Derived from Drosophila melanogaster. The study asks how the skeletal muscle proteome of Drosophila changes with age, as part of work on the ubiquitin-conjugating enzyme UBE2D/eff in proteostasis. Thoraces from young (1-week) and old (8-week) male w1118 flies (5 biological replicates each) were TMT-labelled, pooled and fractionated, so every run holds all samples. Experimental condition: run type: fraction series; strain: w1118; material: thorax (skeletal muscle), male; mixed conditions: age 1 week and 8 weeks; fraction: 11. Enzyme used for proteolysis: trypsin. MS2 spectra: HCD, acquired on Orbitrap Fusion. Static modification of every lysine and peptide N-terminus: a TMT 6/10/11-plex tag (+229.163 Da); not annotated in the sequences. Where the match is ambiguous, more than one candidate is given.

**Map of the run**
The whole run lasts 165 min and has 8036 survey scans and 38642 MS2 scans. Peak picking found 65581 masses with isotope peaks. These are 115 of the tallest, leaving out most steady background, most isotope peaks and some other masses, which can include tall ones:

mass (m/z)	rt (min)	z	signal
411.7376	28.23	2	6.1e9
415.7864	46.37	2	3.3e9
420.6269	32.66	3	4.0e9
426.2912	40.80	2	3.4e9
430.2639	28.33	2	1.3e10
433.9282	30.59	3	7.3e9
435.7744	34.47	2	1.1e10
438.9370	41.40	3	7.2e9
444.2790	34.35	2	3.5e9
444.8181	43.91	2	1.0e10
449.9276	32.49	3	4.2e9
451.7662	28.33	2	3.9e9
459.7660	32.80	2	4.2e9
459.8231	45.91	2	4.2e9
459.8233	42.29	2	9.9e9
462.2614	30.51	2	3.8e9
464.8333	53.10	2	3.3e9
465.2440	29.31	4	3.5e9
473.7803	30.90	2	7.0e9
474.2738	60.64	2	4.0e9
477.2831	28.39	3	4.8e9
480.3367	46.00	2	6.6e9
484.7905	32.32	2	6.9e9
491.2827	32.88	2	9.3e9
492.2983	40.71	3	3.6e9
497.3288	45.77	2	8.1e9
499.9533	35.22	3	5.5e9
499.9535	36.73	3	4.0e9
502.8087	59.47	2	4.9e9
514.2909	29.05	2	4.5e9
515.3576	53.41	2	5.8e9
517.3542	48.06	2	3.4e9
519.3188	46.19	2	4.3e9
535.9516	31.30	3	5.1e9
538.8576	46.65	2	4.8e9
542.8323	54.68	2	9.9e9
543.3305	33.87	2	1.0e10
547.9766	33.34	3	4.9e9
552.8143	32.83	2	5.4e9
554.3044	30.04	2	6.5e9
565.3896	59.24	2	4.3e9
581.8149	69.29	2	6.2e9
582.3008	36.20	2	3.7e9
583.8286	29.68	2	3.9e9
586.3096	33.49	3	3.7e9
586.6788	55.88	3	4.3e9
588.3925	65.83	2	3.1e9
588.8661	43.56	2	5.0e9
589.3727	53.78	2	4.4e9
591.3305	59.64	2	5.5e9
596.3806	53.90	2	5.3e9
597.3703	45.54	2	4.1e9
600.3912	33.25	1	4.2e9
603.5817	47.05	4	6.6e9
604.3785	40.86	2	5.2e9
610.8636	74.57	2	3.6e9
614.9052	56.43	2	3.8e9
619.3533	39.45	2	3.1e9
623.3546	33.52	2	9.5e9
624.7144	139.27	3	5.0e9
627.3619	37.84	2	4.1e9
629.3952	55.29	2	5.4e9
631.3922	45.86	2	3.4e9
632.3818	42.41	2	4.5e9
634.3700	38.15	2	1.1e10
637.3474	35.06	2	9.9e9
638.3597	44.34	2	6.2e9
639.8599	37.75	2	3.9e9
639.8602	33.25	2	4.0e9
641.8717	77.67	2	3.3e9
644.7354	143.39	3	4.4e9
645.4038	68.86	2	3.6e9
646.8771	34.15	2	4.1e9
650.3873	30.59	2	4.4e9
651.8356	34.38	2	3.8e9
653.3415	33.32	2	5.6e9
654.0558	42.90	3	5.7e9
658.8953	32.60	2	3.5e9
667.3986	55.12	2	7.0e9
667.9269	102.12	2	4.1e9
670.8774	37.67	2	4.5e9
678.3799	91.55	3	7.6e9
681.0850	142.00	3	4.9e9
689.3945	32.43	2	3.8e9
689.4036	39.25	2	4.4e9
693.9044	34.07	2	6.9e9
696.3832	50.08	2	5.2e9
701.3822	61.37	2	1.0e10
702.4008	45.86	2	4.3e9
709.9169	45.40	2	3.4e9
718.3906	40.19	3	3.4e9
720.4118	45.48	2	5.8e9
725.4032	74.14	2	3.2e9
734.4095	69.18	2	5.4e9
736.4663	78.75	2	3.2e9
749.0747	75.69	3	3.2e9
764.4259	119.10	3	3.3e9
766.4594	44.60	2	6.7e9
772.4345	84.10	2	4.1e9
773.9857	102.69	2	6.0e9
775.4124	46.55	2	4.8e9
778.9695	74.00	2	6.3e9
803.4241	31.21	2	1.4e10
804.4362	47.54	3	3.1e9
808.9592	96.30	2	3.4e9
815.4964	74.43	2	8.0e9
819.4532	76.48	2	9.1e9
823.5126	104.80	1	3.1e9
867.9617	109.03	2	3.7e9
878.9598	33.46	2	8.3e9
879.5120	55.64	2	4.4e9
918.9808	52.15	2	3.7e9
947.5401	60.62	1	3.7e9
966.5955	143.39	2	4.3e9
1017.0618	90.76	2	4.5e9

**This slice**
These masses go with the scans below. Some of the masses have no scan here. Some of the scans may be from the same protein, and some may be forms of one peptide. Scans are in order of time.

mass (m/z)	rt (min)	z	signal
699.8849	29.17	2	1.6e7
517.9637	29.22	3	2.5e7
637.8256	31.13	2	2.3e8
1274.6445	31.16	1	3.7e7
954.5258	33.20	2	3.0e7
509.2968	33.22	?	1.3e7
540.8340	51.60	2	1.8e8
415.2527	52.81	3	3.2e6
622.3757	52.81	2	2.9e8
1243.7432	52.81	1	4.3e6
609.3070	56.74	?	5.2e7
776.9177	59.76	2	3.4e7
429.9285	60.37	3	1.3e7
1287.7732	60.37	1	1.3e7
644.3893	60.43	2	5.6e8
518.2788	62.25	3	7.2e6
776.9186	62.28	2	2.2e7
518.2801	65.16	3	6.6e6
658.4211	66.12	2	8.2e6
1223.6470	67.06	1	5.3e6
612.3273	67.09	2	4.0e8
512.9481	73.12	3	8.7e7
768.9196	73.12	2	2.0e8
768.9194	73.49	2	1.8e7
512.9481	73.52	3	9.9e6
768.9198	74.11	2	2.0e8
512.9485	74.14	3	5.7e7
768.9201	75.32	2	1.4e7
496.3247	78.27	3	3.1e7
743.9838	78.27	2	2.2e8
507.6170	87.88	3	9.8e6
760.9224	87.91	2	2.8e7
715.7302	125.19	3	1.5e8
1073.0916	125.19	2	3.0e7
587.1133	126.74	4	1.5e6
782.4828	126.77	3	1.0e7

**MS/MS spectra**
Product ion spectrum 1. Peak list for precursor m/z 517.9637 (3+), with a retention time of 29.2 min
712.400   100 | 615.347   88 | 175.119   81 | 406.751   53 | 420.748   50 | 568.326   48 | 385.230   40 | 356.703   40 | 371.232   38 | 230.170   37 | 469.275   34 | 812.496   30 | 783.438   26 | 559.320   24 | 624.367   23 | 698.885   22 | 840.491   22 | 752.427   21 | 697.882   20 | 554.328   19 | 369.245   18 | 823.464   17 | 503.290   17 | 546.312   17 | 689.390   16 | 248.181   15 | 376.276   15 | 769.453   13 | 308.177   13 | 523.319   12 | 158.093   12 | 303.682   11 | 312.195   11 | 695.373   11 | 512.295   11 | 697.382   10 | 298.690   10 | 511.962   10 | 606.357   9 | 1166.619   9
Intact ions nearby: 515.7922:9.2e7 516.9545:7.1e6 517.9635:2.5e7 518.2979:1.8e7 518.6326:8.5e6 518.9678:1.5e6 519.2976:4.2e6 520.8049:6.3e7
Assignments:
| m/z | ion |
|---|---|
| 175.119 | y1 +R |
| 615.347 | y5 |
| 308.177 | y5++ |
| 712.400 | y6 +P |
| 356.703 | y6++ |
| 783.438 | y7 +A |
| 1166.619 | y11 |
| 769.453 | b5 |
| 385.230 | b5++ |
| 840.491 | b6 +A |
| 420.748 | b6++ |
| 469.275 | b7++ +P |
| 568.326 | b9++ +PT |
| 689.390 | b11++ +LE |
| 158.093 | y1-NH3 |
| 695.373 | y6-NH3 |
| 523.319 | b3-NH3 |
| 624.367 | b4-NH3 |
| 312.195 | b4-H2O++ |
| 752.427 | b5-NH3 |
| 823.464 | b6-NH3 |
| 559.320 | b9-H2O++ |
| 812.496 | a6 |
| 511.962 | p-H2O+++ |
| 512.295 | p-NH3+++ |
| 230.170 | intact tag |
Leading candidate: RPGTQAPPTLER
Reliability: very strong, 99%
Not ruled out: none found

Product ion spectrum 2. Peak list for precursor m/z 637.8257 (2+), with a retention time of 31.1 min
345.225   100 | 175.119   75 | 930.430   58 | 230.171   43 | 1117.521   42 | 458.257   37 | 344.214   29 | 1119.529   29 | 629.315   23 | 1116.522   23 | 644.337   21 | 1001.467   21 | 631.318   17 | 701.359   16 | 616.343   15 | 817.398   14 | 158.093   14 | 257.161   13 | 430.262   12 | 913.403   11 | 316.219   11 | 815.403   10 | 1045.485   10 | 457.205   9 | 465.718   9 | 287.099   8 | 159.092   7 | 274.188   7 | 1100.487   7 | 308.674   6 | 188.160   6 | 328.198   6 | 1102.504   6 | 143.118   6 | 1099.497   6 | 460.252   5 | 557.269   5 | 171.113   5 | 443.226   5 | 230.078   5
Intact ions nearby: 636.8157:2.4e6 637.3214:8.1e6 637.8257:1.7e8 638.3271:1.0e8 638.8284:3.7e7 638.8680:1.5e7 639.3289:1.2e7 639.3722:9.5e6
Assignments:
| m/z | ion |
|---|---|
| 175.119 | y1 +R |
| 274.188 | y2 +V |
| 345.225 | y3 +A |
| 460.252 | y4 +D |
| 631.318 | y6 +GN |
| 817.398 | y7 +W |
| 344.214 | b1 +N |
| 458.257 | b2 +N |
| 644.337 | b3 +W |
| 701.359 | b4 +G |
| 815.403 | b5 +N |
| 930.430 | b6 +D |
| 1001.467 | b7 +A |
| 158.093 | y1-NH3 |
| 257.161 | y2-NH3 |
| 328.198 | y3-NH3 |
| 443.226 | y4-NH3 |
| 557.269 | y5-NH3 |
| 913.403 | b6-NH3 |
| 316.219 | a1 |
| 430.262 | a2 |
| 616.343 | a3 |
| 629.315 | p-NH3++ |
| 143.118 | internal-AV-CO |
| 171.113 | internal-AV |
| 230.078 | internal-ND |
| 287.099 | internal-GND |
| 159.092 | immonium W |
| 230.171 | intact tag |
Leading candidate: NNWGNDAVR
Reliability: very strong, 99%
Not ruled out: none found

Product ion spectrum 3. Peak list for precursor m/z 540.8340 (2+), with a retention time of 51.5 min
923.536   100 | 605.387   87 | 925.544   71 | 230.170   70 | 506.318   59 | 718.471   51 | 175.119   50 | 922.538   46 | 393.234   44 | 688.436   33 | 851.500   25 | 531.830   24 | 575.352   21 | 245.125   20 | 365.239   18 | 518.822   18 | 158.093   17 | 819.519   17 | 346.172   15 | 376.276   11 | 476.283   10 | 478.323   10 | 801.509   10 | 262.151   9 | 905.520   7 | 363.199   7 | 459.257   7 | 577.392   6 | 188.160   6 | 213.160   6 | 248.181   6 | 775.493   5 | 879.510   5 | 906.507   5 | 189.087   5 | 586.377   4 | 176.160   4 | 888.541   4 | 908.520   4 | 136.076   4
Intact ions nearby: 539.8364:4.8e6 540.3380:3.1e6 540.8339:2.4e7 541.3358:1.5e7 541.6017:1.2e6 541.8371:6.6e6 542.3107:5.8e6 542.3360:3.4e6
Assignments:
| m/z | ion |
|---|---|
| 175.119 | y1 +R |
| 262.151 | y2 +S |
| 363.199 | y3 +T |
| 476.283 | y4 +L |
| 575.352 | y5 +V |
| 688.436 | y6 +I |
| 393.234 | b1 +Y |
| 506.318 | b2 +I |
| 605.387 | b3 +V |
| 718.471 | b4 +L |
| 819.519 | b5 +T |
| 158.093 | y1-NH3 |
| 245.125 | y2-NH3 |
| 346.172 | y3-NH3 |
| 459.257 | y4-NH3 |
| 801.509 | b5-H2O |
| 888.541 | b6-H2O |
| 365.239 | a1 |
| 478.323 | a2 |
| 577.392 | a3 |
| 531.830 | p-H2O++ |
| 189.087 | internal-TS |
| 213.160 | internal-IV |
| 136.076 | immonium Y |
| 230.170 | intact tag |
Leading candidate: YIVLTSR
Reliability: very strong, 99%
Not ruled out: none found

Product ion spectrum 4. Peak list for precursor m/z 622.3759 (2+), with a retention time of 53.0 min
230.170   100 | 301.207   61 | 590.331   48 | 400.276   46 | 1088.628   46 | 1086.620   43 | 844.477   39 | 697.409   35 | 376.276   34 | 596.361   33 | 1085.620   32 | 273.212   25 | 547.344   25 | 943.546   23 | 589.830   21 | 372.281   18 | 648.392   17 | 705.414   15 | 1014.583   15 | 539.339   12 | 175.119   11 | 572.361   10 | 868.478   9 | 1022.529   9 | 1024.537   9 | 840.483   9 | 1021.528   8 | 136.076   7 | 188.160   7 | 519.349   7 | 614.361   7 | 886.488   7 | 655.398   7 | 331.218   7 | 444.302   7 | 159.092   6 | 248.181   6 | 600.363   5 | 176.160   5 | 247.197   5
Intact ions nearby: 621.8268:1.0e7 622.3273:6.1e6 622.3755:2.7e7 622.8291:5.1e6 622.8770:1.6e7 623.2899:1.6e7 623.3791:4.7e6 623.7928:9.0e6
Assignments:
| m/z | ion |
|---|---|
| 376.276 | y1 +K |
| 539.339 | y2 +Y |
| 596.361 | y3 +G |
| 697.409 | y4 +T |
| 844.477 | y5 +F |
| 943.546 | y6 +V |
| 301.207 | b1 +A |
| 400.276 | b2 +V |
| 547.344 | b3 +F |
| 648.392 | b4 +T |
| 705.414 | b5 +G |
| 868.478 | b6 +Y |
| 273.212 | a1 |
| 372.281 | a2 |
| 519.349 | a3 |
| 840.483 | a6 |
| 136.076 | immonium Y |
| 230.170 | intact tag |
Leading candidate: AVFTGYK
Reliability: very strong, 99%
Not ruled out: none found

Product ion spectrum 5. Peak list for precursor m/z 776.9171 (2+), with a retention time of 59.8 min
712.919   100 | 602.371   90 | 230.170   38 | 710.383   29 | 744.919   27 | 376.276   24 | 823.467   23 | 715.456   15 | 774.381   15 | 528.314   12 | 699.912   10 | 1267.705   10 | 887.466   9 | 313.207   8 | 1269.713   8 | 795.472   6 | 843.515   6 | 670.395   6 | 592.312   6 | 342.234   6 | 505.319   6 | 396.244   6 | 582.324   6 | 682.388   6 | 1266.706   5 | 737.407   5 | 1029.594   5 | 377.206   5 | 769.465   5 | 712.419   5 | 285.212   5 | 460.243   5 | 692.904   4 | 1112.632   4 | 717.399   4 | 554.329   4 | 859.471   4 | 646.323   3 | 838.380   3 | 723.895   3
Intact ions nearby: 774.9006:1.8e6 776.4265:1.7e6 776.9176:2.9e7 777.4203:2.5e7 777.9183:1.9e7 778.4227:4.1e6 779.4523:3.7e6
Assignments:
| m/z | ion |
|---|---|
| 376.276 | y1 +K |
| 505.319 | y2 +E |
| 602.371 | y3 +P |
| 715.456 | y4 +I |
| 843.515 | y5 +Q |
| 1029.594 | y6 +W |
| 377.206 | b1 +M[+15.9949] |
| 838.380 | b4 +M[+15.9949]WQ |
| 1112.632 | y7-CH4SO |
| 460.243 | b2-CH4SO |
| 646.323 | b3-CH4SO |
| 774.381 | b4-CH4SO |
| 887.466 | b5-CH4SO |
| 744.919 | p-CH4SO++ |
| 230.170 | intact tag |
Leading candidate: M[+15.9949]M[+15.9949]WQIPEK
Reliability: very strong, 99%
Not ruled out: none found

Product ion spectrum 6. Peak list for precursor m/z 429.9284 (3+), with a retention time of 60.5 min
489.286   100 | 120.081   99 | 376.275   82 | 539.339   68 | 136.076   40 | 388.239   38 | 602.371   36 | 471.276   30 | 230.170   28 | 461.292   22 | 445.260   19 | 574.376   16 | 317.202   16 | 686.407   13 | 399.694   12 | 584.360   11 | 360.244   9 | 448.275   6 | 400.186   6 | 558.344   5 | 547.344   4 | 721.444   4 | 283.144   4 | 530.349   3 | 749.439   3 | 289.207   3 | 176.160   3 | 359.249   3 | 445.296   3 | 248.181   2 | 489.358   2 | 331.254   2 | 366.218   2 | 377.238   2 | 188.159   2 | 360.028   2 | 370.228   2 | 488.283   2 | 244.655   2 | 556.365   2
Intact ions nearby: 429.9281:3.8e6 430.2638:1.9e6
Assignments:
| m/z | ion |
|---|---|
| 376.275 | y1 +K |
| 539.339 | y2 +Y |
| 686.407 | y3 +F |
| 317.202 | b1 +S |
| 388.239 | b2 +A |
| 489.286 | b3 +T |
| 602.371 | b4 +L |
| 749.439 | b5 +F |
| 359.249 | y1-NH3 |
| 370.228 | b2-H2O |
| 471.276 | b3-H2O |
| 584.360 | b4-H2O |
| 289.207 | a1 |
| 360.244 | a2 |
| 461.292 | a3 |
| 574.376 | a4 |
| 721.444 | a5 |
| 120.081 | immonium F |
| 136.076 | immonium Y |
| 230.170 | intact tag |
Leading candidate: SATLFYK
Reliability: very strong, 99%
Not ruled out: none found

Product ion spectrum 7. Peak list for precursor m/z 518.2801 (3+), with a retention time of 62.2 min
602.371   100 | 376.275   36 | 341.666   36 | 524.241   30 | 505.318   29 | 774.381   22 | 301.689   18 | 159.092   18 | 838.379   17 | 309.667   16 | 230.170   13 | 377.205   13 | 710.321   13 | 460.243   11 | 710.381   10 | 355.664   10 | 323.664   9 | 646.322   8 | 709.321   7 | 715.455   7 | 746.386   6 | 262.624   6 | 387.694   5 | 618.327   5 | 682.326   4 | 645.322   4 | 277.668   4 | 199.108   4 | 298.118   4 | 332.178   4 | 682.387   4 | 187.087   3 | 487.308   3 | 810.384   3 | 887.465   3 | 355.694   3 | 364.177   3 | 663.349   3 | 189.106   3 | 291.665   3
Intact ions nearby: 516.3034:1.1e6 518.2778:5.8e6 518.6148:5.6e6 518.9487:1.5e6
Same neutral mass as scan 5, in a different charge state, but 2 min later. Shared peaks include scan 5's b1, b4, y1, y2, y3 and y4.
Assignments:
| m/z | ion |
|---|---|
| 376.275 | y1 +K |
| 505.318 | y2 +E |
| 602.371 | y3 +P |
| 301.689 | y3++ |
| 715.455 | y4 +I |
| 377.205 | b1 +M[+15.9949] |
| 524.241 | b2 +M[+15.9949] |
| 710.321 | b3 +W |
| 838.379 | b4 +Q |
| 487.308 | y2-H2O |
| 460.243 | b2-CH4SO |
| 646.322 | b3-CH4SO |
| 774.381 | b4-CH4SO |
| 887.465 | b5-CH4SO |
| 682.326 | a3 |
| 810.384 | a4 |
| 159.092 | immonium W |
| 230.170 | intact tag |
Leading candidate: M[+15.9949]M[+15.9949]WQIPEK
Reliability: very strong, 99%
Not ruled out: none found

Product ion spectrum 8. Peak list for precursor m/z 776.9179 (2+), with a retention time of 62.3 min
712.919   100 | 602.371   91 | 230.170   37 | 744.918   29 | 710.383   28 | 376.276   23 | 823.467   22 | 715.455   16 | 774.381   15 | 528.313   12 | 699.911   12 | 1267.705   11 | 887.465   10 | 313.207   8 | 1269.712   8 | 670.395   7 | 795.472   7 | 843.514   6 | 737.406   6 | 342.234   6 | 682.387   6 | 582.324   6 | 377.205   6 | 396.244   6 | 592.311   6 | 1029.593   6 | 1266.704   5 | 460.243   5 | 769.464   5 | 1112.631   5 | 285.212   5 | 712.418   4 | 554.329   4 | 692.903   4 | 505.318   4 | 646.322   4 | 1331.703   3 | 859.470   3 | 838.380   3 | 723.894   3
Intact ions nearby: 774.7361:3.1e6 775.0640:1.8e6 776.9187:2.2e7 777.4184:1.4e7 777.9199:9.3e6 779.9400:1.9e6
Same precursor as scan 5, but 3 min later. Recurring here: scan 5's b1, b4, y1, y2, y3, y4, y5 and y6.
Assignments:
| m/z | ion |
|---|---|
| 376.276 | y1 +K |
| 505.318 | y2 +E |
| 602.371 | y3 +P |
| 715.455 | y4 +I |
| 843.514 | y5 +Q |
| 1029.593 | y6 +W |
| 377.205 | b1 +M[+15.9949] |
| 838.380 | b4 +M[+15.9949]WQ |
| 1112.631 | y7-CH4SO |
| 460.243 | b2-CH4SO |
| 646.322 | b3-CH4SO |
| 774.381 | b4-CH4SO |
| 887.465 | b5-CH4SO |
| 744.918 | p-CH4SO++ |
| 230.170 | intact tag |
Leading candidate: M[+15.9949]M[+15.9949]WQIPEK
Reliability: very strong, 99%
Not ruled out: none found

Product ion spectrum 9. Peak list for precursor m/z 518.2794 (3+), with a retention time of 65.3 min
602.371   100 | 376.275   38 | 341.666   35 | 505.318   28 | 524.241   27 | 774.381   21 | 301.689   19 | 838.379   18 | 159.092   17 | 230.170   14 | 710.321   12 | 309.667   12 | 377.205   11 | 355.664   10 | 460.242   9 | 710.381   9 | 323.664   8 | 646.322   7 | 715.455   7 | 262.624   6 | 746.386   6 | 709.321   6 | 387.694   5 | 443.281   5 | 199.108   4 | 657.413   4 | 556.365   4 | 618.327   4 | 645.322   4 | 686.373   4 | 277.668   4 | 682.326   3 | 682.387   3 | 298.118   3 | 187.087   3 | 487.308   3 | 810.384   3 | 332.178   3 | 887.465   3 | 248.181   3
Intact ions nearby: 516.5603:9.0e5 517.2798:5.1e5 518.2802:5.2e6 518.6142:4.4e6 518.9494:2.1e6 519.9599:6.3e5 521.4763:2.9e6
Same precursor as scan 7, but 3 min later. Shared peaks include that scan's b2, b3, b4, y1, y2, y3, y3++ and y4.
Assignments:
| m/z | ion |
|---|---|
| 376.275 | y1 +K |
| 505.318 | y2 +E |
| 602.371 | y3 +P |
| 301.689 | y3++ |
| 715.455 | y4 +I |
| 377.205 | b1 +M[+15.9949] |
| 524.241 | b2 +M[+15.9949] |
| 710.321 | b3 +W |
| 838.379 | b4 +Q |
| 487.308 | y2-H2O |
| 460.242 | b2-CH4SO |
| 646.322 | b3-CH4SO |
| 774.381 | b4-CH4SO |
| 887.465 | b5-CH4SO |
| 682.326 | a3 |
| 810.384 | a4 |
| 159.092 | immonium W |
| 230.170 | intact tag |
Leading candidate: M[+15.9949]M[+15.9949]WQIPEK
Reliability: very strong, 99%
Not ruled out: none found

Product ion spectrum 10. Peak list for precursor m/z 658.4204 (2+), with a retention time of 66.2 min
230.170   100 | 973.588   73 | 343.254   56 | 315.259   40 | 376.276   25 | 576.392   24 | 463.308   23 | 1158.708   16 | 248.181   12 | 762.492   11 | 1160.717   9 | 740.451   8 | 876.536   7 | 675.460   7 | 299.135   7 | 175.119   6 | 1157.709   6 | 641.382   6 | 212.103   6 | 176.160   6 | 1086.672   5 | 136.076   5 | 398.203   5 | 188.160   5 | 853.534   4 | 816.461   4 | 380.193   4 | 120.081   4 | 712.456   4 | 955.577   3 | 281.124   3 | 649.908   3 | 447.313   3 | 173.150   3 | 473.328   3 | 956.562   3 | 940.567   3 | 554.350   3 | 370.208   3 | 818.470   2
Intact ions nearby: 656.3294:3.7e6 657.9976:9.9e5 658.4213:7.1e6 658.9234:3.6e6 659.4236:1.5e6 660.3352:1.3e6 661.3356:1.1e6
Assignments:
| m/z | ion |
|---|---|
| 376.276 | y1 +K |
| 463.308 | y2 +S |
| 576.392 | y3 +L |
| 675.460 | y4 +V |
| 762.492 | y5 +S |
| 876.536 | y6 +N |
| 973.588 | y7 +P |
| 343.254 | b1 +L |
| 554.350 | b3 +PN |
| 641.382 | b4 +S |
| 740.451 | b5 +V |
| 853.534 | b6 +L |
| 940.567 | b7 +S |
| 955.577 | y7-H2O |
| 956.562 | y7-NH3 |
| 315.259 | a1 |
| 712.456 | a5 |
| 649.908 | p-NH3++ |
| 212.103 | internal-PN |
| 281.124 | internal-PNS-H2O |
| 299.135 | internal-PNS |
| 398.203 | internal-PNSV |
| 230.170 | intact tag |
Leading candidate: LPNSVLSK
Reliability: very strong, 99%
Not ruled out: none found

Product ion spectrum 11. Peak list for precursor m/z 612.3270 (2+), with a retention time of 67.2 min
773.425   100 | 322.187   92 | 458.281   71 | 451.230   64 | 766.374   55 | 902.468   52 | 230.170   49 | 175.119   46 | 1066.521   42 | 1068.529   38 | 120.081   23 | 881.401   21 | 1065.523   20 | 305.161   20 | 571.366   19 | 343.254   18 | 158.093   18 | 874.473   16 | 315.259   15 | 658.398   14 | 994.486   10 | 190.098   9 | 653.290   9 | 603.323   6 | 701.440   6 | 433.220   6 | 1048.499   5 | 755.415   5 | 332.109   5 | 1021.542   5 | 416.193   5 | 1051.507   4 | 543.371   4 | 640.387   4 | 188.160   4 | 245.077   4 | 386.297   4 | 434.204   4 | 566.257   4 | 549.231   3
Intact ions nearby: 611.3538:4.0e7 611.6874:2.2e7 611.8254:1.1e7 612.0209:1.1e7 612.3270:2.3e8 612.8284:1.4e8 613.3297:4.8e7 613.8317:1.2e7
Assignments:
| m/z | ion |
|---|---|
| 175.119 | y1 +R |
| 322.187 | y2 +F |
| 451.230 | y3 +E |
| 566.257 | y4 +D |
| 653.290 | y5 +S |
| 766.374 | y6 +I |
| 881.401 | y7 +D |
| 343.254 | b1 +L |
| 458.281 | b2 +D |
| 571.366 | b3 +I |
| 658.398 | b4 +S |
| 773.425 | b5 +D |
| 902.468 | b6 +E |
| 158.093 | y1-NH3 |
| 305.161 | y2-NH3 |
| 433.220 | y3-H2O |
| 434.204 | y3-NH3 |
| 549.231 | y4-NH3 |
| 640.387 | b4-H2O |
| 755.415 | b5-H2O |
| 315.259 | a1 |
| 543.371 | a3 |
| 874.473 | a6 |
| 603.323 | p-H2O++ |
| 245.077 | internal-DE |
| 332.109 | internal-SDE |
| 120.081 | immonium F |
| 230.170 | intact tag |
Leading candidate: LDISDEFR
Reliability: very strong, 99%
Not ruled out: none found

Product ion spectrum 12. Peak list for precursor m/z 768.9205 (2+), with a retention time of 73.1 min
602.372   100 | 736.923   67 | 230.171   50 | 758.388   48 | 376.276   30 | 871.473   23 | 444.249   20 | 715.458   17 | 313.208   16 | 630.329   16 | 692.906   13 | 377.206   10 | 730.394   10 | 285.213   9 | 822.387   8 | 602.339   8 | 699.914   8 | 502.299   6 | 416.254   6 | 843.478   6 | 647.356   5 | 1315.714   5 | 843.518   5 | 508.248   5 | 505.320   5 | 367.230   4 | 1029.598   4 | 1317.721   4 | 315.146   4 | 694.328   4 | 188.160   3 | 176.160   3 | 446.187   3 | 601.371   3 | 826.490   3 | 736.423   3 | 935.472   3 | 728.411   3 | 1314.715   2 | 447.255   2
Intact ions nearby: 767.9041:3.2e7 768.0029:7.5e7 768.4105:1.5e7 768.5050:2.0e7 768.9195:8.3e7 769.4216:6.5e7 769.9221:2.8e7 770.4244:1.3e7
Against scan 9, the neutral mass is about 15.99 Da lighter. Shared peaks include that scan's b1, y1, y2, y3 and y4. Moved by the same mass: that scan's b2 to 508.248, b3 to 694.328, b4 to 822.387.
Assignments:
| m/z | ion |
|---|---|
| 376.276 | y1 +K |
| 505.320 | y2 +E |
| 602.372 | y3 +P |
| 715.458 | y4 +I |
| 843.518 | y5 +Q |
| 1029.598 | y6 +W |
| 377.206 | b1 +M[+15.9949] |
| 508.248 | b2 +M |
| 694.328 | b3 +W |
| 822.387 | b4 +Q |
| 935.472 | b5 +I |
| 826.490 | y5-NH3 |
| 444.249 | b2-CH4SO |
| 630.329 | b3-CH4SO |
| 758.388 | b4-CH4SO |
| 871.473 | b5-CH4SO |
| 736.923 | p-CH4SO++ |
| 446.187 | internal-MWQ |
| 230.171 | intact tag |
Leading candidate: M[+15.9949]MWQIPEK
Reliability: very strong, 98%
Not ruled out: none found

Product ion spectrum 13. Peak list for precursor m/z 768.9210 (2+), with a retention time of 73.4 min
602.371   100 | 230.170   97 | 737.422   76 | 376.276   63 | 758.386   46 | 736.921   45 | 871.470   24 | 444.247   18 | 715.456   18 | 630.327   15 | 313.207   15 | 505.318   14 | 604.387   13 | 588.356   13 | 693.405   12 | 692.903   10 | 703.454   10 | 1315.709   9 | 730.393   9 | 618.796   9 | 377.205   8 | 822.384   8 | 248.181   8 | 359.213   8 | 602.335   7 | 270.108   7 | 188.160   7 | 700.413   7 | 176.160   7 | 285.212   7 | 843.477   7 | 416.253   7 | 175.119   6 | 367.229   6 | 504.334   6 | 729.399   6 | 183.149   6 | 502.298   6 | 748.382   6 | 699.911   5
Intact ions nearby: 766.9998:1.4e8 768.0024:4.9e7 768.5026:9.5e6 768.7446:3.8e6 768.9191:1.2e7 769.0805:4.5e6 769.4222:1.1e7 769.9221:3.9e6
The same precursor as scan 12 and at about the same time. Shared peaks include that scan's b1, b4, y1, y2, y3 and y4.
Assignments:
| m/z | ion |
|---|---|
| 376.276 | y1 +K |
| 505.318 | y2 +E |
| 602.371 | y3 +P |
| 715.456 | y4 +I |
| 377.205 | b1 +M[+15.9949] |
| 822.384 | b4 +MWQ |
| 444.247 | b2-CH4SO |
| 630.327 | b3-CH4SO |
| 758.386 | b4-CH4SO |
| 871.470 | b5-CH4SO |
| 736.921 | p-CH4SO++ |
| 230.170 | intact tag |
| 737.422 | p-CH4SO++ iso1 |
Leading candidate: M[+15.9949]MWQIPEK
Reliability: strong, 95%
Not ruled out: none found

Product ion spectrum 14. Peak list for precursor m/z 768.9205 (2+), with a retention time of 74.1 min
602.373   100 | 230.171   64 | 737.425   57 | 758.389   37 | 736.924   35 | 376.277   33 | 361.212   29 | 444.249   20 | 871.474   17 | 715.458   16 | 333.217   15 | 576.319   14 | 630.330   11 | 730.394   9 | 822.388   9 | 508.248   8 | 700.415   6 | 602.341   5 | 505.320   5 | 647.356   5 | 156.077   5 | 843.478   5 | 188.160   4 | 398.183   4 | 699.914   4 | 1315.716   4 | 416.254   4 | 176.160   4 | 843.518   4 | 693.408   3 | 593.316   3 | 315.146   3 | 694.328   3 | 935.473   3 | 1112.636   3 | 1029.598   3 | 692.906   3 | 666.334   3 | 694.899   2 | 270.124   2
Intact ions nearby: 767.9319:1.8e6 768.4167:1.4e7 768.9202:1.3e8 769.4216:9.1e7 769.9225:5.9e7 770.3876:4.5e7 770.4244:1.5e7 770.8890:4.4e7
Same precursor as scan 12. A modification may sit on another residue here, which would move the fragments between the two sites. Recurring here: scan 12's b4, b5, y1, y2, y3, y4, y5 and y6.
Assignments:
| m/z | ion |
|---|---|
| 376.277 | y1 +K |
| 505.320 | y2 +E |
| 602.373 | y3 +P |
| 715.458 | y4 +I |
| 843.518 | y5 +Q |
| 1029.598 | y6 +W |
| 361.212 | b1 +M |
| 508.248 | b2 +M[+15.9949] |
| 694.328 | b3 +W |
| 822.388 | b4 +Q |
| 935.473 | b5 +I |
| 1112.636 | y7-CH4SO |
| 444.249 | b2-CH4SO |
| 630.330 | b3-CH4SO |
| 758.389 | b4-CH4SO |
| 871.474 | b5-CH4SO |
| 333.217 | a1 |
| 666.334 | a3 |
| 736.924 | p-CH4SO++ |
| 315.146 | internal-WQ |
| 230.171 | intact tag |
| 737.425 | p-CH4SO++ iso1 |
Leading candidate: MM[+15.9949]WQIPEK
Reliability: very strong, 98%
Not ruled out: none found

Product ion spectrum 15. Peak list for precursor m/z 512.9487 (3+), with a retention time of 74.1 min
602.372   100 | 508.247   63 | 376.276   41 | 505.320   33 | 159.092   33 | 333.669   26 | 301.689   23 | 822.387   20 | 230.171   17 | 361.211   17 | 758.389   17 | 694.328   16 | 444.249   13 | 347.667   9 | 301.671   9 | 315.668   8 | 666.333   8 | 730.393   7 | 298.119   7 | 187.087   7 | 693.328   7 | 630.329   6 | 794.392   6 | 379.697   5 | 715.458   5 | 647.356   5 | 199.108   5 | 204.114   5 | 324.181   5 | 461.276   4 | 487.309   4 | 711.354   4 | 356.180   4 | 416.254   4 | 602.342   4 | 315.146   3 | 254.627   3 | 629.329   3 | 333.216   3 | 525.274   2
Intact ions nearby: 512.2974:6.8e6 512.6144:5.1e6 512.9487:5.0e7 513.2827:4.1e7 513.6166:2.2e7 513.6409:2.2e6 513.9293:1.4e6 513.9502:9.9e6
Same neutral mass as scan 12, in a different charge state. A modification may sit on another residue here, which would move the fragments between the two sites. Shared peaks include that scan's b2, b3, b4, y1, y2, y3 and y4.
Assignments:
| m/z | ion |
|---|---|
| 376.276 | y1 +K |
| 505.320 | y2 +E |
| 602.372 | y3 +P |
| 301.689 | y3++ |
| 715.458 | y4 +I |
| 361.211 | b1 +M |
| 508.247 | b2 +M[+15.9949] |
| 694.328 | b3 +W |
| 822.387 | b4 +Q |
| 487.309 | y2-H2O |
| 444.249 | b2-CH4SO |
| 630.329 | b3-CH4SO |
| 758.389 | b4-CH4SO |
| 333.216 | a1 |
| 666.333 | a3 |
| 794.392 | a4 |
| 315.146 | internal-WQ |
| 159.092 | immonium W |
| 230.171 | intact tag |
Leading candidate: MM[+15.9949]WQIPEK
Reliability: very strong, 98%
Not ruled out: none found

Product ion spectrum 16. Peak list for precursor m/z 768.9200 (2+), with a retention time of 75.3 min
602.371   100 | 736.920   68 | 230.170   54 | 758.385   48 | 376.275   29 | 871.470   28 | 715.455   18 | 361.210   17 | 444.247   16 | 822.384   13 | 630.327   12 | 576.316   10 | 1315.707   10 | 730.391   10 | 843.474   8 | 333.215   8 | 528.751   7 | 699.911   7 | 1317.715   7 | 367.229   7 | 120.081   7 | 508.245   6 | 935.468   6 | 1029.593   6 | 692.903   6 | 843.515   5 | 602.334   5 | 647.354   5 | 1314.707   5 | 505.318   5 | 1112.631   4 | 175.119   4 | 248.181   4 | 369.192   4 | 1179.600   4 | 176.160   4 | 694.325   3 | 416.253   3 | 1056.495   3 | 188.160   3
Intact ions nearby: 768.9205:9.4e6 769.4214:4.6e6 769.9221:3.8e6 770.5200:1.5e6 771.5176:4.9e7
The same precursor as scan 12, but 2 min later. A modification may sit on another residue here, which would move the fragments between the two sites. The peaks in common include that scan's b4, b5, y1, y2, y3, y4, y5 and y6.
Assignments:
| m/z | ion |
|---|---|
| 376.275 | y1 +K |
| 505.318 | y2 +E |
| 602.371 | y3 +P |
| 715.455 | y4 +I |
| 843.515 | y5 +Q |
| 1029.593 | y6 +W |
| 361.210 | b1 +M |
| 508.245 | b2 +M[+15.9949] |
| 694.325 | b3 +W |
| 822.384 | b4 +Q |
| 935.468 | b5 +I |
| 1112.631 | y7-CH4SO |
| 444.247 | b2-CH4SO |
| 630.327 | b3-CH4SO |
| 758.385 | b4-CH4SO |
| 871.470 | b5-CH4SO |
| 333.215 | a1 |
| 736.920 | p-CH4SO++ |
| 230.170 | intact tag |
Leading candidate: MM[+15.9949]WQIPEK
Reliability: very strong, 98%
Not ruled out: none found

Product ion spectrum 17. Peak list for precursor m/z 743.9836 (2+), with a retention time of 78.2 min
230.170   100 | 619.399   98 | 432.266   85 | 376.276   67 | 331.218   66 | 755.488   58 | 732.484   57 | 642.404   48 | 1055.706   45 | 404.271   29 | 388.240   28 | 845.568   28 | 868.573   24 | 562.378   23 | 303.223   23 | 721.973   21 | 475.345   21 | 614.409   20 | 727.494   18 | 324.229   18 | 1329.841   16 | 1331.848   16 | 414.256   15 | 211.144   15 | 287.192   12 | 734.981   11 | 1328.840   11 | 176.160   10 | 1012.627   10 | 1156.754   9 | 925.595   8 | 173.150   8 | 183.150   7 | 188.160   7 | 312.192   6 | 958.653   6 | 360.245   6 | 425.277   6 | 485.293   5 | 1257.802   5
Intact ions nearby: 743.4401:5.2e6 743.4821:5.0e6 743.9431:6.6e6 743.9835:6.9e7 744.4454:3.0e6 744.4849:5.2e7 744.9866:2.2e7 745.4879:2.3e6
Assignments:
| m/z | ion |
|---|---|
| 376.276 | y1 +K |
| 475.345 | y2 +V |
| 562.378 | y3 +S |
| 619.399 | y4 +G |
| 732.484 | y5 +I |
| 845.568 | y6 +L |
| 958.653 | y7 +L |
| 1055.706 | y8 +P |
| 1156.754 | y9 +T |
| 331.218 | b1 +T |
| 432.266 | b2 +T |
| 642.404 | b4 +PL |
| 755.488 | b5 +L |
| 868.573 | b6 +I |
| 925.595 | b7 +G |
| 1012.627 | b8 +S |
| 414.256 | b2-H2O |
| 303.223 | a1 |
| 404.271 | a2 |
| 614.409 | a4 |
| 727.494 | a5 |
| 734.981 | p-H2O++ |
| 183.150 | internal-PL-CO |
| 211.144 | internal-PL |
| 312.192 | internal-TPL |
| 324.229 | internal-PLL |
| 425.277 | internal-TPLL |
| 230.170 | intact tag |
Leading candidate: TTPLLIGSVK
Reliability: very strong, 99%
Not ruled out: none found

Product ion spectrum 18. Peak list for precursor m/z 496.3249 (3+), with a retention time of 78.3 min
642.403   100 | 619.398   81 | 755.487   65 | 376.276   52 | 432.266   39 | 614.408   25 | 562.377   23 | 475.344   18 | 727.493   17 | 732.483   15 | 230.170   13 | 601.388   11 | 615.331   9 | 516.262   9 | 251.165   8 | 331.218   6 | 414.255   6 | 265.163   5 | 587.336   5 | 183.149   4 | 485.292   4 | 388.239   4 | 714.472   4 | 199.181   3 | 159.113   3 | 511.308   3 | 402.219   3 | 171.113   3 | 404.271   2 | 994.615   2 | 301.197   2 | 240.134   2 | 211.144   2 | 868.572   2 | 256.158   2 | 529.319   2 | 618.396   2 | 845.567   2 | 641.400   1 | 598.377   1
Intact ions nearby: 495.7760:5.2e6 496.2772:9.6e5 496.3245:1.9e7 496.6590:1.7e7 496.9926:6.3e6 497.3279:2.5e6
Same neutral mass as scan 17, at another charge and at about the same time. Shared peaks include scan 17's b5, b6, y1, y2, y3, y4, y5 and y6.
Assignments:
| m/z | ion |
|---|---|
| 376.276 | y1 +K |
| 475.344 | y2 +V |
| 562.377 | y3 +S |
| 619.398 | y4 +G |
| 732.483 | y5 +I |
| 845.567 | y6 +L |
| 331.218 | b1 +T |
| 432.266 | b2 +T |
| 529.319 | b3 +P |
| 642.403 | b4 +L |
| 755.487 | b5 +L |
| 868.572 | b6 +I |
| 601.388 | y4-H2O |
| 301.197 | y4-H2O++ |
| 714.472 | y5-H2O |
| 414.255 | b2-H2O |
| 511.308 | b3-H2O |
| 994.615 | b8-H2O |
| 404.271 | a2 |
| 614.408 | a4 |
| 727.493 | a5 |
| 171.113 | internal-IG |
| 183.149 | internal-PL-CO |
| 211.144 | internal-PL |
| 230.170 | intact tag |
Leading candidate: TTPLLIGSVK
Reliability: very strong, 99%
Not ruled out: none found

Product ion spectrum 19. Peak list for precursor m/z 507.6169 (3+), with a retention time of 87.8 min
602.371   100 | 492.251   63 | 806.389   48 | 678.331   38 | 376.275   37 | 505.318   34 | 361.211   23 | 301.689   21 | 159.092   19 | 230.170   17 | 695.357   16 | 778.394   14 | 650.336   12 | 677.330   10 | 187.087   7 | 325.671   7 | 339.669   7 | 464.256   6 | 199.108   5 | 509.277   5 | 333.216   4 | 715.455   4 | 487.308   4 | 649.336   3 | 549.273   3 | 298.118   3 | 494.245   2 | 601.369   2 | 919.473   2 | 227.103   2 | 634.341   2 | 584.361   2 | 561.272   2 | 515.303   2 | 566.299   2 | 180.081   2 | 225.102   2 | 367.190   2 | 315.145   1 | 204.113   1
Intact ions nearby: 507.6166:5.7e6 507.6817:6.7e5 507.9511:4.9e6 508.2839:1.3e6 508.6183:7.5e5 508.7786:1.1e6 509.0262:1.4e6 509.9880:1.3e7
Compared with scan 15, this peptide measures about 16.00 Da lighter. Shared peaks include scan 15's b1, y1, y2, y3, y3++ and y4. Moved by the same mass: scan 15's b2 to 492.251, b3 to 678.331, b4 to 806.389.
Assignments:
| m/z | ion |
|---|---|
| 376.275 | y1 +K |
| 505.318 | y2 +E |
| 602.371 | y3 +P |
| 301.689 | y3++ |
| 715.455 | y4 +I |
| 515.303 | y6++ +WQ |
| 361.211 | b1 +M |
| 492.251 | b2 +M |
| 678.331 | b3 +W |
| 806.389 | b4 +Q |
| 919.473 | b5 +I |
| 487.308 | y2-H2O |
| 584.361 | y3-H2O |
| 333.216 | a1 |
| 464.256 | a2 |
| 650.336 | a3 |
| 778.394 | a4 |
| 199.108 | internal-PE-CO |
| 227.103 | internal-PE |
| 315.145 | internal-WQ |
| 159.092 | immonium W |
| 230.170 | intact tag |
Leading candidate: MMWQIPEK
Reliability: very strong, 99%
Not ruled out: none found

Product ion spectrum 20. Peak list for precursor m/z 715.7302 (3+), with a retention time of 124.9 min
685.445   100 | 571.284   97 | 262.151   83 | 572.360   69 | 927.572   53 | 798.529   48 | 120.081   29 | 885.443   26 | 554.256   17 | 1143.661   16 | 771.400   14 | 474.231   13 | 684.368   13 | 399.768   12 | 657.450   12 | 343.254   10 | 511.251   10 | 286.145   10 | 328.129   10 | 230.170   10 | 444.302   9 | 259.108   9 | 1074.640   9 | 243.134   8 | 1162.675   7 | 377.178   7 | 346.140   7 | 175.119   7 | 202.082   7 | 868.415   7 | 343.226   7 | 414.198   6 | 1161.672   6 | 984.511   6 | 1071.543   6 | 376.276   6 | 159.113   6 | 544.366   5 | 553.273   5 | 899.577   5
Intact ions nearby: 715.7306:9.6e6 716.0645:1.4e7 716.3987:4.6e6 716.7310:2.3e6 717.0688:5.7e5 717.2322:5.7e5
Assignments:
| m/z | ion |
|---|---|
| 175.119 | y1 +R |
| 262.151 | y2 +S |
| 377.178 | y3 +D |
| 474.231 | y4 +P |
| 571.284 | y5 +P |
| 286.145 | y5++ |
| 684.368 | y6 +L |
| 771.400 | y7 +S |
| 885.443 | y8 +N |
| 984.511 | y9 +V |
| 1071.543 | y10 +S |
| 343.254 | b1 +I |
| 444.302 | b2 +T |
| 572.360 | b3 +Q |
| 685.445 | b4 +I |
| 798.529 | b5 +I |
| 927.572 | b6 +E |
| 1074.640 | b7 +F |
| 1161.672 | b8 +S |
| 553.273 | y5-H2O |
| 554.256 | y5-NH3 |
| 868.415 | y8-NH3 |
| 1143.661 | b8-H2O |
| 544.366 | a3 |
| 657.450 | a4 |
| 899.577 | a6 |
| 202.082 | internal-NS |
| 243.134 | internal-IE |
| 120.081 | immonium F |
| 230.170 | intact tag |
| 1162.675 | b8 iso1 |
Leading candidate: ITQIIEFSVNSLPPDSR
Reliability: very strong, 99%
Not ruled out: none found

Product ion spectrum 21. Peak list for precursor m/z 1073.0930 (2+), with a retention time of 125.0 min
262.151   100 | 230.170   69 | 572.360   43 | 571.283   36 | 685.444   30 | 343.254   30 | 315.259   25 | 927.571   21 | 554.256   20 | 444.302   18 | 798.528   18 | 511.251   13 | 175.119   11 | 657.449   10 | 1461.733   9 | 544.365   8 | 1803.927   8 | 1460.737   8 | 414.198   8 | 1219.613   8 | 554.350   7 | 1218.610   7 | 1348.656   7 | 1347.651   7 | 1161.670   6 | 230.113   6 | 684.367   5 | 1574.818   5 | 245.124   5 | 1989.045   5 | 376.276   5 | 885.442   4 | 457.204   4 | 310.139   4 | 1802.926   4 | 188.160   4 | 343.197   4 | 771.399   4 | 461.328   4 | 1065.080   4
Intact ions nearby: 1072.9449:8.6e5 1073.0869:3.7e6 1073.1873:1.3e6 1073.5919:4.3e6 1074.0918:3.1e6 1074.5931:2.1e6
Same neutral mass as scan 20, in a different charge state and at about the same time. The peaks in common include that scan's b6, b8, y1, y2, y5, y6, y7 and y8.
Assignments:
| m/z | ion |
|---|---|
| 175.119 | y1 +R |
| 262.151 | y2 +S |
| 571.283 | y5 +PPD |
| 684.367 | y6 +L |
| 771.399 | y7 +S |
| 885.442 | y8 +N |
| 1218.610 | y11 +FSV |
| 1347.651 | y12 +E |
| 1460.737 | y13 +I |
| 1802.926 | y16 +TQI |
| 343.254 | b1 +I |
| 444.302 | b2 +T |
| 572.360 | b3 +Q |
| 685.444 | b4 +I |
| 798.528 | b5 +I |
| 927.571 | b6 +E |
| 1161.670 | b8 +FS |
| 245.124 | y2-NH3 |
| 457.204 | y4-NH3 |
| 554.256 | y5-NH3 |
| 554.350 | b3-H2O |
| 315.259 | a1 |
| 544.365 | a3 |
| 657.449 | a4 |
| 230.113 | internal-TQ |
| 310.139 | internal-PPD |
| 343.197 | internal-TQI |
| 230.170 | intact tag |
| 1219.613 | y11 iso1 |
| 1348.656 | y12 iso1 |
| 1461.733 | y13 iso1 |
| 1803.927 | y16 iso1 |
Leading candidate: ITQIIEFSVNSLPPDSR
Reliability: very strong, 99%
Not ruled out: none found

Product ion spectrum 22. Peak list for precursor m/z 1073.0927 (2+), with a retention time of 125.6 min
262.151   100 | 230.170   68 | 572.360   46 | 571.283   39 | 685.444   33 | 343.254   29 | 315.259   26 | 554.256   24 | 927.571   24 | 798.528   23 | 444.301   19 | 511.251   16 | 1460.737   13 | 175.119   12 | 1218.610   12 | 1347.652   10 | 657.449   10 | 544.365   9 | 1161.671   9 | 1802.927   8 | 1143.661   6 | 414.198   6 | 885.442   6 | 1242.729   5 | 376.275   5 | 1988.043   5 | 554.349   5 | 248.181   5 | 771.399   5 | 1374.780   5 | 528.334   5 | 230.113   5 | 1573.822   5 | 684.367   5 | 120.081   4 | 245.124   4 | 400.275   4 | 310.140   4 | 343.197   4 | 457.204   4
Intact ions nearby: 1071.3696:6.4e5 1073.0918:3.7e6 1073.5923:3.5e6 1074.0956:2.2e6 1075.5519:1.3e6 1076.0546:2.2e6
Same precursor as scan 21. Shared peaks include that scan's y5, y6, y7, y8, y11, y12, y13 and y16.
Assignments:
| m/z | ion |
|---|---|
| 175.119 | y1 +R |
| 262.151 | y2 +S |
| 571.283 | y5 +PPD |
| 684.367 | y6 +L |
| 771.399 | y7 +S |
| 885.442 | y8 +N |
| 1218.610 | y11 +FSV |
| 1347.652 | y12 +E |
| 1460.737 | y13 +I |
| 1573.822 | y14 +I |
| 1802.927 | y16 +TQ |
| 343.254 | b1 +I |
| 444.301 | b2 +T |
| 572.360 | b3 +Q |
| 685.444 | b4 +I |
| 798.528 | b5 +I |
| 927.571 | b6 +E |
| 1161.671 | b8 +FS |
| 1374.780 | b10 +VN |
| 245.124 | y2-NH3 |
| 457.204 | y4-NH3 |
| 554.256 | y5-NH3 |
| 554.349 | b3-H2O |
| 1143.661 | b8-H2O |
| 1242.729 | b9-H2O |
| 315.259 | a1 |
| 544.365 | a3 |
| 657.449 | a4 |
| 230.113 | internal-TQ |
| 310.140 | internal-PPD |
| 343.197 | internal-TQI |
| 120.081 | immonium F |
| 230.170 | intact tag |
Leading candidate: ITQIIEFSVNSLPPDSR
Reliability: very strong, 99%
Not ruled out: none found

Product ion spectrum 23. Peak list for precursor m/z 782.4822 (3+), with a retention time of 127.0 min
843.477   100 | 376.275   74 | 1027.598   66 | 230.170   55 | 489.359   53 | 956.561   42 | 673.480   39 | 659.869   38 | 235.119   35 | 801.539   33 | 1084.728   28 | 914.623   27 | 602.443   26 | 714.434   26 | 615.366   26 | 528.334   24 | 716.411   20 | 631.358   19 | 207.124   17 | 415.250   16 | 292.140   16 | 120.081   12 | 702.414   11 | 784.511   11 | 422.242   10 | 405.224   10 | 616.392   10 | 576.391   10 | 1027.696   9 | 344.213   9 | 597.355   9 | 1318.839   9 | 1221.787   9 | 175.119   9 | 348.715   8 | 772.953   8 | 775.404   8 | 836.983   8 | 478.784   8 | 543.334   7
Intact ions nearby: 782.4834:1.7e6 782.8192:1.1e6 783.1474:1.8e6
Assignments:
| m/z | ion |
|---|---|
| 376.275 | y1 +K |
| 489.359 | y2 +L |
| 602.443 | y3 +I |
| 673.480 | y4 +A |
| 801.539 | y5 +Q |
| 914.623 | y6 +L |
| 1084.728 | y8 +GL |
| 1221.787 | y9 +H |
| 1318.839 | y10 +P |
| 344.213 | b1 +N |
| 415.250 | b2 +A |
| 528.334 | b3 +I |
| 615.366 | b4 +S |
| 714.434 | b5 +V |
| 843.477 | b6 +E |
| 956.561 | b7 +I |
| 1027.598 | b8 +A |
| 631.358 | b10++ +PH |
| 659.869 | b11++ +G |
| 716.411 | b12++ +L |
| 772.953 | b13++ +L |
| 836.983 | b14++ +Q |
| 784.511 | y5-NH3 |
| 597.355 | b4-H2O |
| 207.124 | internal-PH-CO |
| 235.119 | internal-PH |
| 292.140 | internal-PHG |
| 405.224 | internal-PHGL |
| 230.170 | intact tag |
Leading candidate: NAISVEIAPHGLLQAILK
Reliability: very strong, 99%
Not ruled out: none found

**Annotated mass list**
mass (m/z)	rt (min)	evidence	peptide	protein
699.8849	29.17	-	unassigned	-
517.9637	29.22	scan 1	RPGTQAPPTLER	FASN1
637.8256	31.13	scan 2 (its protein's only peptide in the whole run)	NNWGNDAVR	RH70154p (Q8SY60) (rests on one peptide)
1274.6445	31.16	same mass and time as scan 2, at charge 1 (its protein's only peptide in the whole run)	NNWGNDAVR	RH70154p (Q8SY60) (rests on one peptide)
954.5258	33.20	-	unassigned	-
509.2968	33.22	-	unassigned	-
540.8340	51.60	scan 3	YIVLTSR	FASN1
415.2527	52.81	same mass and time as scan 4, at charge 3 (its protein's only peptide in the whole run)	AVFTGYK	RpL35A (rests on one peptide)
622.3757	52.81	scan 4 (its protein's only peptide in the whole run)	AVFTGYK	RpL35A (rests on one peptide)
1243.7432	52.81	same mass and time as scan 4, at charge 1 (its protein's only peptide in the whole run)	AVFTGYK	RpL35A (rests on one peptide)
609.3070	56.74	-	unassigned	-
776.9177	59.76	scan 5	M[+15.9949]M[+15.9949]WQIPEK	FASN1
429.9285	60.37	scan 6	SATLFYK	FASN1
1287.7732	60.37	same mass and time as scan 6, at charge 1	SATLFYK	FASN1
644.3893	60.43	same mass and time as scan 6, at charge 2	SATLFYK	FASN1
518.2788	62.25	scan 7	M[+15.9949]M[+15.9949]WQIPEK	FASN1
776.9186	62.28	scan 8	M[+15.9949]M[+15.9949]WQIPEK	FASN1
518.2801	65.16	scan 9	M[+15.9949]M[+15.9949]WQIPEK	FASN1
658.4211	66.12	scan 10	LPNSVLSK	Past1
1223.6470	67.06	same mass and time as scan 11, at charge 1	LDISDEFR	Past1
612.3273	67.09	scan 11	LDISDEFR	Past1
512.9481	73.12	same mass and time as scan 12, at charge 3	M[+15.9949]MWQIPEK	FASN1
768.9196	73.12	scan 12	M[+15.9949]MWQIPEK	FASN1
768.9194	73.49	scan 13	M[+15.9949]MWQIPEK	FASN1
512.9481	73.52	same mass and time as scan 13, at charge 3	M[+15.9949]MWQIPEK	FASN1
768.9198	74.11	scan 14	MM[+15.9949]WQIPEK	FASN1
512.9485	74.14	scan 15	MM[+15.9949]WQIPEK	FASN1
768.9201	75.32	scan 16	MM[+15.9949]WQIPEK	FASN1
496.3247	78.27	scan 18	TTPLLIGSVK	FASN1
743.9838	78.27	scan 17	TTPLLIGSVK	FASN1
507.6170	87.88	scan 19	MMWQIPEK	FASN1
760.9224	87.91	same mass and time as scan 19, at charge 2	MMWQIPEK	FASN1
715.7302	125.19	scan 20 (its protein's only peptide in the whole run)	ITQIIEFSVNSLPPDSR	GEO08076p1 (Q9VLP2) (rests on one peptide)
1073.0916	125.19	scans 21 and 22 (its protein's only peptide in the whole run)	ITQIIEFSVNSLPPDSR	GEO08076p1 (Q9VLP2) (rests on one peptide)
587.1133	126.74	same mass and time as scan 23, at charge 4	NAISVEIAPHGLLQAILK	FASN1
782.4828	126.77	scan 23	NAISVEIAPHGLLQAILK	FASN1

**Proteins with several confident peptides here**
- Scans 1, 3, 5, 6, 7, 8, 9, 12, 13, 14, 15, 16, 17, 18, 19 and 23: 6 peptides of Fatty acid synthase (FASN1, B7Z001). These scans cover residues 457-466, 895-912, 1241-1252, 1661-1668, 1940-1946 and 2459-2465 of its 2540 residues.
- Scans 10 and 11: 2 peptides of AT21416p (Past1, Q8T8W3). These scans cover residues 197-204 and 483-490 of its 540 residues.